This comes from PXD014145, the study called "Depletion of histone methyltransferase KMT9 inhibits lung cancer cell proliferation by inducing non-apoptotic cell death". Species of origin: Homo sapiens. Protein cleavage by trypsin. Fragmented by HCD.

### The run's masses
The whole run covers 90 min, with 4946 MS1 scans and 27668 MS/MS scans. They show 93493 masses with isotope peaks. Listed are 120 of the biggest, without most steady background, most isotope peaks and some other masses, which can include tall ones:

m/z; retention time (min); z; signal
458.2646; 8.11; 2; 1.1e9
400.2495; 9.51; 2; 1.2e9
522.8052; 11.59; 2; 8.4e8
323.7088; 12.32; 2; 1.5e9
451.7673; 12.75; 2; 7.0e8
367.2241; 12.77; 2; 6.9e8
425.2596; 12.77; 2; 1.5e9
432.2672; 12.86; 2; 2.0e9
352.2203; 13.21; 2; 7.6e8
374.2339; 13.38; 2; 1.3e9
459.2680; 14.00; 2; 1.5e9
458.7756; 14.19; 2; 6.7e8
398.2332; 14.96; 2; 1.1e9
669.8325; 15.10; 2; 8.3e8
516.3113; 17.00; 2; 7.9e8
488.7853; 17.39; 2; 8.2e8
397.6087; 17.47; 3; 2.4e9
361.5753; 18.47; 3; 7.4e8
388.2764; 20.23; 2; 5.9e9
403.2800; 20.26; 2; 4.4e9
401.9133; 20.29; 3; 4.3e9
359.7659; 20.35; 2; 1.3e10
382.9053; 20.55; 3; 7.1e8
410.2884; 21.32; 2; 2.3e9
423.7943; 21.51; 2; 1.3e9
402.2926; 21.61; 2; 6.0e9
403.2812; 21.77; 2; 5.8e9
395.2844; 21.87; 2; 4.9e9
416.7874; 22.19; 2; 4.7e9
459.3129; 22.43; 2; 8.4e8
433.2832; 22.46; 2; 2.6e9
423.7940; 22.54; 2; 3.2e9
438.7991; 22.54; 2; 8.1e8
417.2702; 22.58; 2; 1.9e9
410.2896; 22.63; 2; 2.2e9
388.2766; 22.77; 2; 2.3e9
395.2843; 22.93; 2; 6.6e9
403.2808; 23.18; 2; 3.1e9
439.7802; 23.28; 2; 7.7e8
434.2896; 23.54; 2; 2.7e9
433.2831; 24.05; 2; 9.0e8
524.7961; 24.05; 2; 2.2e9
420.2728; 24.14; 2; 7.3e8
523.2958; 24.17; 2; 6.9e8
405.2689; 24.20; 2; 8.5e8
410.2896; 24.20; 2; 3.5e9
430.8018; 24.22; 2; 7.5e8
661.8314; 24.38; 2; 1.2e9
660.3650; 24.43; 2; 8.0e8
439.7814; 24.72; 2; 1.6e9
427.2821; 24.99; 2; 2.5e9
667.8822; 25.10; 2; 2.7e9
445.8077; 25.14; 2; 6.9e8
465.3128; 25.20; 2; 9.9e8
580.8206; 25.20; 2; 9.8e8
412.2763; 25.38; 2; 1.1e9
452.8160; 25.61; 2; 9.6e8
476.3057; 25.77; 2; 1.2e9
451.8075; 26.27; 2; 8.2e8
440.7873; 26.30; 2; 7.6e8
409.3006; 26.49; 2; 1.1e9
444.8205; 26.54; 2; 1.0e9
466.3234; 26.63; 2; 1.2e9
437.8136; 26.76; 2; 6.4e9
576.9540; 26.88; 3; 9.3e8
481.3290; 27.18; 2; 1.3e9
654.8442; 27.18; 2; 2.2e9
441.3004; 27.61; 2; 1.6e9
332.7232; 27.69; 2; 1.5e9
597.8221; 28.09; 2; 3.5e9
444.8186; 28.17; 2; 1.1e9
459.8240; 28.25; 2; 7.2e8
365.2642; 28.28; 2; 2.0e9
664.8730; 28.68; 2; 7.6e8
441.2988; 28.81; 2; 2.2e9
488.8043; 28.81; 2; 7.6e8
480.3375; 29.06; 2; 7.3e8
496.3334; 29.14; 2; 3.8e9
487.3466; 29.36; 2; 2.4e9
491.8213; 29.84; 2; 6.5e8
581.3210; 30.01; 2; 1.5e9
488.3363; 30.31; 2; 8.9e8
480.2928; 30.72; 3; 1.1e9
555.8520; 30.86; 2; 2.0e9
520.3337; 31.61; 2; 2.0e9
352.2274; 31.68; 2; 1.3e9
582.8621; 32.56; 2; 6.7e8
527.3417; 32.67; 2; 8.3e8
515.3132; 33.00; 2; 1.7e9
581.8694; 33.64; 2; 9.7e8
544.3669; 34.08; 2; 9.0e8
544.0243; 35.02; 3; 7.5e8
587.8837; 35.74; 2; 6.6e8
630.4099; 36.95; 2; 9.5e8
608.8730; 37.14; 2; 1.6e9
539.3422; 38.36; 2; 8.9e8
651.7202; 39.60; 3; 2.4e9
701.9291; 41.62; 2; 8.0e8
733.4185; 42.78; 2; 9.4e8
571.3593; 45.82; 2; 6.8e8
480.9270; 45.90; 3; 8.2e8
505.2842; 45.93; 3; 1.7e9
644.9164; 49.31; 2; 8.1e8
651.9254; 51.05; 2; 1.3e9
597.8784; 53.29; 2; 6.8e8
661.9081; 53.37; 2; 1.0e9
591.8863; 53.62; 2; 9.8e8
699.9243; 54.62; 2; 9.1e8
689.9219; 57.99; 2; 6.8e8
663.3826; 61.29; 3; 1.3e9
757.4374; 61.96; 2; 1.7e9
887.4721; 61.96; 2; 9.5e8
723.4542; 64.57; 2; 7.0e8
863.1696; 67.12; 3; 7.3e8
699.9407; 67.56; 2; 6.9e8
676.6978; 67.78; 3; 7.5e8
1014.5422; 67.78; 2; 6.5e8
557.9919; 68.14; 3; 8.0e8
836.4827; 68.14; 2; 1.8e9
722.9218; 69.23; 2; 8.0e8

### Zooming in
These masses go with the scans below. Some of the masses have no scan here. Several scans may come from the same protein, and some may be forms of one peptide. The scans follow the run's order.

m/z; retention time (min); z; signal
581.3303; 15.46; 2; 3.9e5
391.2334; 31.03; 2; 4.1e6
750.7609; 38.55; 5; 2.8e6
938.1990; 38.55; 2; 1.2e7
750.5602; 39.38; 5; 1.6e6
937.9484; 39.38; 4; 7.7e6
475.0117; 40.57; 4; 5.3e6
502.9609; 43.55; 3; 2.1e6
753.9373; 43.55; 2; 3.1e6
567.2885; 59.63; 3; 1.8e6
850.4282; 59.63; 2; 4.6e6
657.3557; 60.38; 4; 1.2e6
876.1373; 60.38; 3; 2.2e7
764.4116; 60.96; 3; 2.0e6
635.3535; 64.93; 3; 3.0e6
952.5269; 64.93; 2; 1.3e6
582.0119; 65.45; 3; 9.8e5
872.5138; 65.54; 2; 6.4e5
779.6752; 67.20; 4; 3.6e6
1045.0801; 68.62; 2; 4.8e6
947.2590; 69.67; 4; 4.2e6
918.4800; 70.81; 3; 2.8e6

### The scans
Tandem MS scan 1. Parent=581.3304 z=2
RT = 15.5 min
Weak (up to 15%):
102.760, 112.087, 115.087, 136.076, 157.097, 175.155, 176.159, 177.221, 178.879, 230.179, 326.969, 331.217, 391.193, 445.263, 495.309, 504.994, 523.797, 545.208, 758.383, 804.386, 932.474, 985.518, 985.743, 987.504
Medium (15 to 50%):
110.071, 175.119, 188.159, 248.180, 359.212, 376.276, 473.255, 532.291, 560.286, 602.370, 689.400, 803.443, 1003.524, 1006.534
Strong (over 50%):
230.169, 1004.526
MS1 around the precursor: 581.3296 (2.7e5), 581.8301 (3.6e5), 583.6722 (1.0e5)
Peak identities: no assignments
First choice: no peptide assigned

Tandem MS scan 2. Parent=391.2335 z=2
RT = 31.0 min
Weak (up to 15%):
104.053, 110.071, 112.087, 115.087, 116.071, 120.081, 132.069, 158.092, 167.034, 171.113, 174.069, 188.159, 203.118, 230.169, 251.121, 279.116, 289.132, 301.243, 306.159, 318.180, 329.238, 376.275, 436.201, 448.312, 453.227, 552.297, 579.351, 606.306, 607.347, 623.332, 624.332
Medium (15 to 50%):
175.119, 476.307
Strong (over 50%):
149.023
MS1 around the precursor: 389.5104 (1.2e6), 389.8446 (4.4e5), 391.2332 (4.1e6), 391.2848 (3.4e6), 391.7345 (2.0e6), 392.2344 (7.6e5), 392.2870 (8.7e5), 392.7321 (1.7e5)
Peak identities: no assignments
First choice: none found

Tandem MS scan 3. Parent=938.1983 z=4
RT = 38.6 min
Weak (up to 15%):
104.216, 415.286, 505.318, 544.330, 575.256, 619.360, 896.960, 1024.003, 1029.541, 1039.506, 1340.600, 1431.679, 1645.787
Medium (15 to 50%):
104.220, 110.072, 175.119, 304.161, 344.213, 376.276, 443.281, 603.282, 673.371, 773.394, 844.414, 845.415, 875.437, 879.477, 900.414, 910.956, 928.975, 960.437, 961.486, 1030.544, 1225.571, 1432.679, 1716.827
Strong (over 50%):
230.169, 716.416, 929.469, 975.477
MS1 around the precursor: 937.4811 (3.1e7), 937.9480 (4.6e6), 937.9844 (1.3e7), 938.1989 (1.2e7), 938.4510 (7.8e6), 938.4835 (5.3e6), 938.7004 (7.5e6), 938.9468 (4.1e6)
Peak identities: 110.072 is H immonium | 230.169 is whole tag | 376.276 is y1 | 505.318 is y2 | 575.256 is int PPHQN[Deamidated] | 603.282 is b3 | 619.360 is y3 | 716.416 is y4 | 773.394 is b9++ | 845.415 is b5 | 875.437 is b11++ | 879.477 is y5 | 900.414 is y13++ | 910.956 is b12++ | 960.437 is b6 | 975.477 is b13++ | 1024.003 is b14++ | 1039.506 is y6 | 1225.571 is y8 | 1340.600 is y9
First choice: [TMT6plex]-EEDLEDK[TMT6plex]NNFGAEPPHQN[Deamidated]GEC[Carbamidomethyl]YPNEK[TMT6plex] isolated at M+1
Chance of being right: 0.90
Protein: Heat shock protein 105 kDa (HSPH1, Q92598)

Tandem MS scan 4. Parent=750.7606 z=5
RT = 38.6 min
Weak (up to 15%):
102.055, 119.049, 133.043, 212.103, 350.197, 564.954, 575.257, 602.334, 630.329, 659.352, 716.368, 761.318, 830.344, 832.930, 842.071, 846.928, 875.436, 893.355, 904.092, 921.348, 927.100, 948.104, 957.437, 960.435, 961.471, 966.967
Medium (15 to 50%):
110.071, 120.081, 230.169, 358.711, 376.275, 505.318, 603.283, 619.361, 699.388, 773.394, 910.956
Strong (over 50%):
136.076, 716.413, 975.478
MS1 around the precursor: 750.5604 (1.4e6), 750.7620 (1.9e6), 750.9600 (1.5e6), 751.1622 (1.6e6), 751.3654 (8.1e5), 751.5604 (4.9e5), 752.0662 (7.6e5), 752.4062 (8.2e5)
Peak identities: 102.055 is E immonium | 110.071 is H immonium | 120.081 is F immonium | 133.043 is C(cam) immonium | 136.076 is Y immonium | 212.103 is int PN | 230.169 is whole tag | 350.197 is y4-NH3++ | 358.711 is y4++ | 376.275 is y1 | 505.318 is y2 | 575.257 is int PPHQN[Deamidated] | 602.334 is y3-NH3 | 603.283 is b3 | 619.361 is y3 | 659.352 is b7++ | 699.388 is y4-NH3 | 716.368 is b4 | 716.413 is y4 | 773.394 is b9++ | 842.071 is b18+++ | 846.928 is b10++ | 875.436 is b11++ | 904.092 is b20+++ | 910.956 is b12++ | 957.437 is b21+++ | 960.435 is b6 | 966.967 is b13-NH3++ | 975.478 is b13++
First choice: [TMT6plex]-EEDLEDK[TMT6plex]NNFGAEPPHQN[Deamidated]GEC[Carbamidomethyl]YPNEK[TMT6plex] isolated at M+1
Chance of being right: 0.70
Other contenders: [TMT6plex]-EEDLEDK[TMT6plex]NNFGAEPPHQNGEC[Carbamidomethyl]YPNEK[TMT6plex] isolated at M+2 - 0.15
A deamidated peptide is hard to tell from a heavier isotope of the unmodified one.
Protein: Heat shock protein 105 kDa (HSPH1, Q92598)

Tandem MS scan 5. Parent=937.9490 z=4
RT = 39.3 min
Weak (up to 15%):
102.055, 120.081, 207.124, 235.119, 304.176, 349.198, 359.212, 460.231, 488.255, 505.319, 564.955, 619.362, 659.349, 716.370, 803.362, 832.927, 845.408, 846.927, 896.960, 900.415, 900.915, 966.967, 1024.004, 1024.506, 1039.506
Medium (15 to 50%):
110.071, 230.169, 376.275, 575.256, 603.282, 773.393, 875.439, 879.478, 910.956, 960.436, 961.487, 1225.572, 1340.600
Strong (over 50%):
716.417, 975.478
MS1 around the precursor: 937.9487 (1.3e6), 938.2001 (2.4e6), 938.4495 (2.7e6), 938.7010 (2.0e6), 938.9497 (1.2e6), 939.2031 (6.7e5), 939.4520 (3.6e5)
Peak identities: 102.055 is E immonium | 110.071 is H immonium | 120.081 is F immonium | 207.124 is int PH-CO | 230.169 is whole tag | 235.119 is int PH | 359.212 is b1 | 376.275 is y1 | 460.231 is int PPHQ | 488.255 is b2 | 505.319 is y2 | 575.256 is int PPHQN[Deamidated] | 603.282 is b3 | 619.362 is y3 | 659.349 is b7++ | 716.370 is b4 | 716.417 is y4 | 773.393 is b9++ | 803.362 is y11++ | 845.408 is b5 | 846.927 is b10++ | 875.439 is b11++ | 879.478 is y5 | 900.415 is y13++ | 900.915 is y13++ 13C | 910.956 is b12++ | 960.436 is b6 | 966.967 is b13-NH3++ | 975.478 is b13++ | 1024.004 is b14++ | 1024.506 is b14++ 13C | 1039.506 is y6 | 1225.572 is y8 | 1340.600 is y9
First choice: [TMT6plex]-EEDLEDK[TMT6plex]NNFGAEPPHQN[Deamidated]GEC[Carbamidomethyl]YPNEK[TMT6plex]
Chance of being right: 0.98
Protein: Heat shock protein 105 kDa (HSPH1, Q92598)

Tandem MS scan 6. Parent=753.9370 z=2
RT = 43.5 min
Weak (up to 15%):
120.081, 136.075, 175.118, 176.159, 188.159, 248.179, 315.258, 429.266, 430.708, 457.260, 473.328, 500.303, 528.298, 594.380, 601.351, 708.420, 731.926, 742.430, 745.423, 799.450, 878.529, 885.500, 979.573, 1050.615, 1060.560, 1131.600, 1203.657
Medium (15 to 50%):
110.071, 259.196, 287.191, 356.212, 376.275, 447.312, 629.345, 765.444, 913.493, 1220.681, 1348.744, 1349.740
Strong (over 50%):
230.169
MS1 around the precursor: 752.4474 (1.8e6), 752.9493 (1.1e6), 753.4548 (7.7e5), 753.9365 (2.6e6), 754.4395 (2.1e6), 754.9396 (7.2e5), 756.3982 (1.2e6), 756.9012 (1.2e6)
Peak identities: 120.081 is F immonium | 230.169 is whole tag | 315.258 is a1 | 376.275 is y1 | 447.312 is y2 | 594.380 is y3 | 708.420 is y4 | 745.423 is prec-NH3++ | 799.450 is b5 | 885.500 is a6 | 913.493 is b6 | 1060.560 is b7 | 1131.600 is b8
First choice: [TMT6plex]-IQAQENFAK[TMT6plex]
Chance of being right: 0.95
Protein: Uncharacterized protein C3orf22 (C3orf22, Q8N5N4)

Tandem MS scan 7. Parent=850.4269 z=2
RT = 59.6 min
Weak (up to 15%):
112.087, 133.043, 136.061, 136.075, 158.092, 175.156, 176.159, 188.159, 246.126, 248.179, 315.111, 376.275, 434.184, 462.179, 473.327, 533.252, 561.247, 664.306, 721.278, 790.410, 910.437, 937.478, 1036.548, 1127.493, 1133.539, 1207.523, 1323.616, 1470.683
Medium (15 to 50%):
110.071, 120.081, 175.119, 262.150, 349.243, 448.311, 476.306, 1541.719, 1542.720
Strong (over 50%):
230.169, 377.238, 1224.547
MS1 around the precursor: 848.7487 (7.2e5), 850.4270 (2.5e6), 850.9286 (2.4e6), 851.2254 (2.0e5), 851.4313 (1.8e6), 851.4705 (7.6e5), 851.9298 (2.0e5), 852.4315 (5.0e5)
Peak identities: 112.087 is R-NH3 immonium | 120.081 is F immonium | 133.043 is C(cam) immonium | 158.092 is y1-NH3 | 175.119 is y1 | 230.169 is whole tag | 262.150 is y2 | 315.111 is int PGC[Carbamidomethyl] | 349.243 is a1 | 377.238 is b1 | 448.311 is a2 | 462.179 is int PGC[Carbamidomethyl]F | 476.306 is b2 | 561.247 is int PGC[Carbamidomethyl]FV | 664.306 is y5 | 721.278 is int PGC[Carbamidomethyl]FVC[Carbamidomethyl] | 790.410 is b5 | 910.437 is y7 | 937.478 is b6 | 1036.548 is b7 | 1127.493 is y9 | 1207.523 is y10-NH3 | 1224.547 is y10 | 1323.616 is y11
First choice: [TMT6plex]-FVPGC[Carbamidomethyl]FVC[Carbamidomethyl]LESR
Chance of being right: 0.99
Protein: CUB domain-containing protein 1 (CDCP1, Q9H5V8)

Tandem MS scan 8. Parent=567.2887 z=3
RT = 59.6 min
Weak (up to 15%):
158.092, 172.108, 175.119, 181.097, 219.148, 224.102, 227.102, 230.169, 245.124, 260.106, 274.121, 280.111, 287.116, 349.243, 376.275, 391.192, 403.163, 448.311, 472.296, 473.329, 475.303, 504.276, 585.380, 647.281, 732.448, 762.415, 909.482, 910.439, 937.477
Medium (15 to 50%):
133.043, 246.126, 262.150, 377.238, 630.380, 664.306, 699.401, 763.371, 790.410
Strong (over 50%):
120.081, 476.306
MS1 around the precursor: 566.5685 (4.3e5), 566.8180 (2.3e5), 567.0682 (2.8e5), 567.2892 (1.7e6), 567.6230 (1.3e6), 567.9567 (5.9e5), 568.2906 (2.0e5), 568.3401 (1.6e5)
The same neutral mass as scan 7, in a different charge state and at about the same time. The peaks in common include scan 7's b1, b2, b5, b6, y1, y2, y5 and y7.
Peak identities: 120.081 is F immonium | 133.043 is C(cam) immonium | 158.092 is y1-NH3 | 175.119 is y1 | 230.169 is whole tag | 245.124 is y2-NH3 | 246.126 is int C[Carbamidomethyl]L-CO | 260.106 is int VC[Carbamidomethyl] | 262.150 is y2 | 274.121 is int C[Carbamidomethyl]L | 349.243 is a1 | 377.238 is b1 | 391.192 is y3 | 403.163 is int C[Carbamidomethyl]LE | 448.311 is a2 | 476.306 is b2 | 504.276 is y4 | 630.380 is b4 | 647.281 is y5-NH3 | 664.306 is y5 | 762.415 is a5 | 763.371 is y6 | 790.410 is b5 | 909.482 is a6 | 910.439 is y7 | 937.477 is b6
First choice: [TMT6plex]-FVPGC[Carbamidomethyl]FVC[Carbamidomethyl]LESR
Chance of being right: 0.99
Protein: CUB domain-containing protein 1 (CDCP1, Q9H5V8)

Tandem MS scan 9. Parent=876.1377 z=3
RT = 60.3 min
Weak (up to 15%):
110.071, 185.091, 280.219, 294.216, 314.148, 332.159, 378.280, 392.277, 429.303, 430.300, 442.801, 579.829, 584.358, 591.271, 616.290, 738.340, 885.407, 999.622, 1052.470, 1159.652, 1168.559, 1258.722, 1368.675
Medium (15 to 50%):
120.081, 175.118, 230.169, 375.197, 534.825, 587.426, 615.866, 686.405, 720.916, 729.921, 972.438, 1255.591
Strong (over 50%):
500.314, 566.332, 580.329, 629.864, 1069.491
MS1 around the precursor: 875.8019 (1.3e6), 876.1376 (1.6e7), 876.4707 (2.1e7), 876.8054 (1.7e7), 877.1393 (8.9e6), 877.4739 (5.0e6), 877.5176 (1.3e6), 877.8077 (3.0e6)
Peak identities: 120.081 is F immonium | 175.118 is y1 | 185.091 is int PS | 230.169 is whole tag | 294.216 is b1++ | 314.148 is int PSF-H2O | 332.159 is int PSF | 375.197 is y3 | 392.277 is b3++ | 442.801 is b4++ | 500.314 is b5++ | 580.329 is b6++ | 587.426 is b1 | 591.271 is y5 | 629.864 is b7++ | 686.405 is b8++ | 720.916 is b9-H2O++ | 729.921 is b9++ | 738.340 is y6 | 885.407 is y7 | 972.438 is y8 | 999.622 is b5 | 1052.470 is y9-NH3 | 1069.491 is y9 | 1159.652 is b6 | 1168.559 is y10 | 1255.591 is y11 | 1258.722 is b7 | 1368.675 is y12
First choice: [TMT6plex]-K[TMT6plex]PVTDC[Carbamidomethyl]VISVPSFFTDAER
Chance of being right: 0.99
Protein: Heat shock protein 105 kDa (HSPH1, Q92598)

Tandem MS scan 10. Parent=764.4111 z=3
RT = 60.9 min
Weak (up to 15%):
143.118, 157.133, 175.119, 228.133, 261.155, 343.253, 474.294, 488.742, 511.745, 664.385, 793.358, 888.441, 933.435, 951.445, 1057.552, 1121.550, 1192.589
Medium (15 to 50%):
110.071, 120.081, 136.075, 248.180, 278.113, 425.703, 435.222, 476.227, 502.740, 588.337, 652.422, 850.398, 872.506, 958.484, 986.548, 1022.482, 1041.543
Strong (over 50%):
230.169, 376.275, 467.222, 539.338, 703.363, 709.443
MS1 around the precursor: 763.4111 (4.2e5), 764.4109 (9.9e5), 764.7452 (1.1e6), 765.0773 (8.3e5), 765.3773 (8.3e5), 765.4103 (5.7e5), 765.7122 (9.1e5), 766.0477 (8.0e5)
Peak identities: 136.075 is Y immonium | 228.133 is int LN | 230.169 is whole tag | 278.113 is int NY | 343.253 is b1 | 376.275 is y1 | 474.294 is b2 | 539.338 is y2 | 588.337 is b3 | 652.422 is y3 | 703.363 is b4 | 709.443 is y4 | 850.398 is b5 | 872.506 is y5 | 933.435 is b6-H2O | 951.445 is b6 | 958.484 is b7-CH4SO | 986.548 is y6 | 1022.482 is b7 | 1057.552 is b8-CH4SO | 1121.550 is b8 | 1192.589 is b9
First choice: [TMT6plex]-LMNDM[Oxidation]TAVALNYGIYK[TMT6plex]
Chance of being right: 0.99
Protein: Heat shock protein 105 kDa (HSPH1, Q92598)

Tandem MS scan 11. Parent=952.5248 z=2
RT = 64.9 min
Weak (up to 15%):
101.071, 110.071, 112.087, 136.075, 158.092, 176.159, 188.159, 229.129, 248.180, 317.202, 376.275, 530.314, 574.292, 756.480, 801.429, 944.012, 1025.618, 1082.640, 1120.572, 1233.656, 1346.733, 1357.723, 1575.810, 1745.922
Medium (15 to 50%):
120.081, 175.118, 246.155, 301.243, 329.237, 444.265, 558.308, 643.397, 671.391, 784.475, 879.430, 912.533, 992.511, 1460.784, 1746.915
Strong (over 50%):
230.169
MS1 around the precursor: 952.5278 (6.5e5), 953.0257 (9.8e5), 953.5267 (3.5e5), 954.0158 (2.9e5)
Peak identities: 101.071 is Q immonium | 112.087 is R-NH3 immonium | 120.081 is F immonium | 158.092 is y1-NH3 | 175.118 is y1 | 229.129 is y2-NH3 | 230.169 is whole tag | 246.155 is y2 | 301.243 is a1 | 329.237 is b1 | 444.265 is b2 | 530.314 is a3 | 558.308 is b3 | 574.292 is y5 | 643.397 is a4 | 671.391 is b4 | 756.480 is a5 | 784.475 is b5 | 879.430 is y8 | 912.533 is b6 | 944.012 is prec-NH3++ | 992.511 is y9 | 1025.618 is b7 | 1082.640 is b8 | 1120.572 is y10 | 1233.656 is y11 | 1346.733 is y12 | 1460.784 is y13 | 1575.810 is y14
First choice: [TMT6plex]-VDNLLQLGFTAQEAR
Chance of being right: 0.99
Protein: NEDD8 ultimate buster 1 (NUB1, Q9Y5A7)

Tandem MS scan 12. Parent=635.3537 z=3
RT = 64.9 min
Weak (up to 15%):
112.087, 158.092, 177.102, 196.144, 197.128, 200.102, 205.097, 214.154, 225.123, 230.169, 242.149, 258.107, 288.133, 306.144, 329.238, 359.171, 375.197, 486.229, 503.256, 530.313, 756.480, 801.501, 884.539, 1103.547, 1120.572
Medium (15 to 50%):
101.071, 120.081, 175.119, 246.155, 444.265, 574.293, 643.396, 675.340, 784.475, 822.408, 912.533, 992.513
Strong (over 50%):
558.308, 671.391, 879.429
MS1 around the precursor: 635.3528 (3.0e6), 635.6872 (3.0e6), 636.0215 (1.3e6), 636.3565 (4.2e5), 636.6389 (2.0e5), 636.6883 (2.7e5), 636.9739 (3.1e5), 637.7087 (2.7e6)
Same neutral mass as scan 11, at another charge and at about the same time. Recurring here: scan 11's b5, b6, y1, y2, y5, y8, y9 and y10.
Peak identities: 101.071 is Q immonium | 112.087 is R-NH3 immonium | 120.081 is F immonium | 158.092 is y1-NH3 | 175.119 is y1 | 177.102 is int GF-CO | 200.102 is int AQ | 205.097 is int GF | 214.154 is int LQ-CO | 230.169 is whole tag | 242.149 is int LQ | 246.155 is y2 | 258.107 is int QE | 288.133 is int GFT-H2O | 306.144 is int GFT | 329.238 is b1 | 375.197 is y3 | 444.265 is b2 | 486.229 is y4-NH3 | 503.256 is y4 | 530.313 is a3 | 558.308 is b3 | 574.293 is y5 | 643.396 is a4 | 671.391 is b4 | 675.340 is y6 | 756.480 is a5 | 784.475 is b5 | 822.408 is y7 | 879.429 is y8 | 884.539 is a6 | 912.533 is b6 | 992.513 is y9 | 1103.547 is y10-NH3 | 1120.572 is y10
First choice: [TMT6plex]-VDNLLQLGFTAQEAR
Chance of being right: 0.99
Protein: NEDD8 ultimate buster 1 (NUB1, Q9Y5A7)

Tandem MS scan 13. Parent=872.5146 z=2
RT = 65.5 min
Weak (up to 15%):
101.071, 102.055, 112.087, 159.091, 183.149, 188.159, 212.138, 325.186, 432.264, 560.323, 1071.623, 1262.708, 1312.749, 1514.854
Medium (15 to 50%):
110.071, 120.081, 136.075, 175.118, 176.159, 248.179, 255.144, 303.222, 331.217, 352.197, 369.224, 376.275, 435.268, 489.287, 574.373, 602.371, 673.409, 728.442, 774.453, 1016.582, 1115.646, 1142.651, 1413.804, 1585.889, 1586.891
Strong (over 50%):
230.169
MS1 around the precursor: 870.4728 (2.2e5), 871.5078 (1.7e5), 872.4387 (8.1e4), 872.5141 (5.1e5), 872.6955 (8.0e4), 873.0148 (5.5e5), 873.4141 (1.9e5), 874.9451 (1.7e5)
Peak identities: 102.055 is E immonium | 112.087 is R-NH3 immonium | 120.081 is F immonium | 175.118 is y1 | 230.169 is whole tag | 255.144 is y2-NH3 | 303.222 is a1 | 331.217 is b1 | 352.197 is y3-NH3 | 369.224 is y3 | 432.264 is b2 | 489.287 is b3 | 574.373 is a4 | 602.371 is b4 | 673.409 is b5 | 728.442 is y6 | 774.453 is b6 | 1016.582 is b8 | 1071.623 is y9 | 1115.646 is b9 | 1142.651 is y10 | 1262.708 is b10 | 1312.749 is y12 | 1413.804 is y13
First choice: [TMT6plex]-TTGIATIEVFLPPR
Chance of being right: 0.99
Protein: NEDD8 ultimate buster 1 (NUB1, Q9Y5A7)

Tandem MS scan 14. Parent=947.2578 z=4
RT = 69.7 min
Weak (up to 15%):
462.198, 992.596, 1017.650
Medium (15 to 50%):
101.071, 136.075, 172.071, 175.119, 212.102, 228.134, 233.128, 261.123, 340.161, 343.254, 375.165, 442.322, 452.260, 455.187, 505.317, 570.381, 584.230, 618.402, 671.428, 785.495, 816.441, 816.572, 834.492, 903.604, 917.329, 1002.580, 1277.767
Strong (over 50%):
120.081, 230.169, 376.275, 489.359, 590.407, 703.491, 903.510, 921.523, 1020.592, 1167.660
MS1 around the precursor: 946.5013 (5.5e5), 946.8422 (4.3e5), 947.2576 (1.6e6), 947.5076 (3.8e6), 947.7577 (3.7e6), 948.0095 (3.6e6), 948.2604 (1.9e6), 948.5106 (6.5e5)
Peak identities: 101.071 is Q immonium | 120.081 is F immonium | 136.075 is Y immonium | 212.102 is int PN | 228.134 is int VQ | 230.169 is whole tag | 233.128 is int PY-CO | 261.123 is int PY | 340.161 is int PNQ | 343.254 is b1 | 375.165 is int PYN | 376.275 is y1 | 442.322 is b2 | 455.187 is int PNQD | 462.198 is int PYNS | 489.359 is y2 | 570.381 is b3 | 584.230 is int PNQDE | 590.407 is y3 | 671.428 is b4 | 703.491 is y4 | 816.572 is y5 | 834.492 is b5 | 903.510 is b6-H2O | 903.604 is y6 | 921.523 is b6 | 992.596 is a7 | 1002.580 is b7-H2O | 1017.650 is y7 | 1020.592 is b7 | 1167.660 is b8 | 1277.767 is y9
First choice: [TMT6plex]-LVQTYSVFPNQDEMSDVVVQPYNSLLTLK[TMT6plex]
Chance of being right: 0.99
Protein: Tubulin gamma-1 chain (TUBG1, P23258)

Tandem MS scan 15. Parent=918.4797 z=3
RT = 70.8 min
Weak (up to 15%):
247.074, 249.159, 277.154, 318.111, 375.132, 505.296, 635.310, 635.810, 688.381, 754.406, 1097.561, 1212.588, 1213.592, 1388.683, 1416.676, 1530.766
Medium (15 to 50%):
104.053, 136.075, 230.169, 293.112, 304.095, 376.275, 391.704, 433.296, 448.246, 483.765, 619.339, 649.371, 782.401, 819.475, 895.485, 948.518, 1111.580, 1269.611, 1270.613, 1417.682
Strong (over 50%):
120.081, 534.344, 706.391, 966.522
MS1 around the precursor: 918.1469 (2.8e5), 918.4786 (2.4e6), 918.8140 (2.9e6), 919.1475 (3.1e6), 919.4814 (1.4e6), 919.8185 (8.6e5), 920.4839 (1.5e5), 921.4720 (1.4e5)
Peak identities: 104.053 is M immonium | 120.081 is F immonium | 136.075 is Y immonium | 230.169 is whole tag | 247.074 is int MD | 249.159 is int YL-CO | 277.154 is int YL | 293.112 is int YE | 304.095 is int MDG | 318.111 is int AMD | 375.132 is int AMDG | 376.275 is y1 | 433.296 is y2 | 505.296 is b2 | 534.344 is y3 | 619.339 is b3 | 649.371 is y4 | 688.381 is y5-H2O | 706.391 is y5 | 754.406 is a4 | 782.401 is b4 | 819.475 is y6 | 895.485 is b5 | 948.518 is y7 | 966.522 is b6 | 1097.561 is b7 | 1111.580 is y8 | 1212.588 is b8 | 1213.592 is b8 13C | 1269.611 is b9 | 1270.613 is b9 13C | 1388.683 is a10 | 1416.676 is b10 | 1417.682 is b10 13C
First choice: [TMT6plex]-FQNYLAMDGFLLYELGDTGK[TMT6plex]
Chance of being right: 0.99
Protein: Protein disulfide-isomerase TMX3 (TMX3, Q96JJ7)

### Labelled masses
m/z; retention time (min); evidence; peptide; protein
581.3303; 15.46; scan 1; not assigned; -
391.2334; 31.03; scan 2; not assigned; -
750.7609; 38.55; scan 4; [TMT6plex]-EEDLEDK[TMT6plex]NNFGAEPPHQN[Deamidated]GEC[Carbamidomethyl]YPNEK[TMT6plex] isolated at M+1 (uncertain); HSPH1
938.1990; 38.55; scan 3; [TMT6plex]-EEDLEDK[TMT6plex]NNFGAEPPHQN[Deamidated]GEC[Carbamidomethyl]YPNEK[TMT6plex] isolated at M+1; HSPH1
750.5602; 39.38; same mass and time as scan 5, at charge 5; [TMT6plex]-EEDLEDK[TMT6plex]NNFGAEPPHQN[Deamidated]GEC[Carbamidomethyl]YPNEK[TMT6plex]; HSPH1
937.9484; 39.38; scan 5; [TMT6plex]-EEDLEDK[TMT6plex]NNFGAEPPHQN[Deamidated]GEC[Carbamidomethyl]YPNEK[TMT6plex]; HSPH1
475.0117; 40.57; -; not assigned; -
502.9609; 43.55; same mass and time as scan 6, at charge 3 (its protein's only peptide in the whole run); [TMT6plex]-IQAQENFAK[TMT6plex]; C3orf22 (rests on one peptide)
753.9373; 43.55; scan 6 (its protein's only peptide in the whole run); [TMT6plex]-IQAQENFAK[TMT6plex]; C3orf22 (rests on one peptide)
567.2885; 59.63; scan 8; [TMT6plex]-FVPGC[Carbamidomethyl]FVC[Carbamidomethyl]LESR; CDCP1
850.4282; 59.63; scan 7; [TMT6plex]-FVPGC[Carbamidomethyl]FVC[Carbamidomethyl]LESR; CDCP1
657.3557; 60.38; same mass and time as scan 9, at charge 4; [TMT6plex]-K[TMT6plex]PVTDC[Carbamidomethyl]VISVPSFFTDAER; HSPH1
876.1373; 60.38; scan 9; [TMT6plex]-K[TMT6plex]PVTDC[Carbamidomethyl]VISVPSFFTDAER; HSPH1
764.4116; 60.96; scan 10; [TMT6plex]-LMNDM[Oxidation]TAVALNYGIYK[TMT6plex]; HSPH1
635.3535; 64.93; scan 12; [TMT6plex]-VDNLLQLGFTAQEAR; NUB1
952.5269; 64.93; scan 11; [TMT6plex]-VDNLLQLGFTAQEAR; NUB1
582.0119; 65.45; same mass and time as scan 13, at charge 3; [TMT6plex]-TTGIATIEVFLPPR; NUB1
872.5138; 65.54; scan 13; [TMT6plex]-TTGIATIEVFLPPR; NUB1
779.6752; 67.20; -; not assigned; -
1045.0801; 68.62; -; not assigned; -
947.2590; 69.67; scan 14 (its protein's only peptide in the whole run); [TMT6plex]-LVQTYSVFPNQDEMSDVVVQPYNSLLTLK[TMT6plex]; TUBG1 (rests on one peptide)
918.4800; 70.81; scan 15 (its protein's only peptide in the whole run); [TMT6plex]-FQNYLAMDGFLLYELGDTGK[TMT6plex]; TMX3 (rests on one peptide)

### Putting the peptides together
- Scans 3, 4, 5, 9 and 10: 3 peptides of Heat shock protein 105 kDa (HSPH1, Q92598). These scans cover residues 135-153, 170-185 and 825-850 of its 858 residues.
- Scans 11, 12 and 13: 2 peptides of NEDD8 ultimate buster 1 (NUB1, Q9Y5A7). These scans cover residues 79-92 and 380-394 of its 615 residues.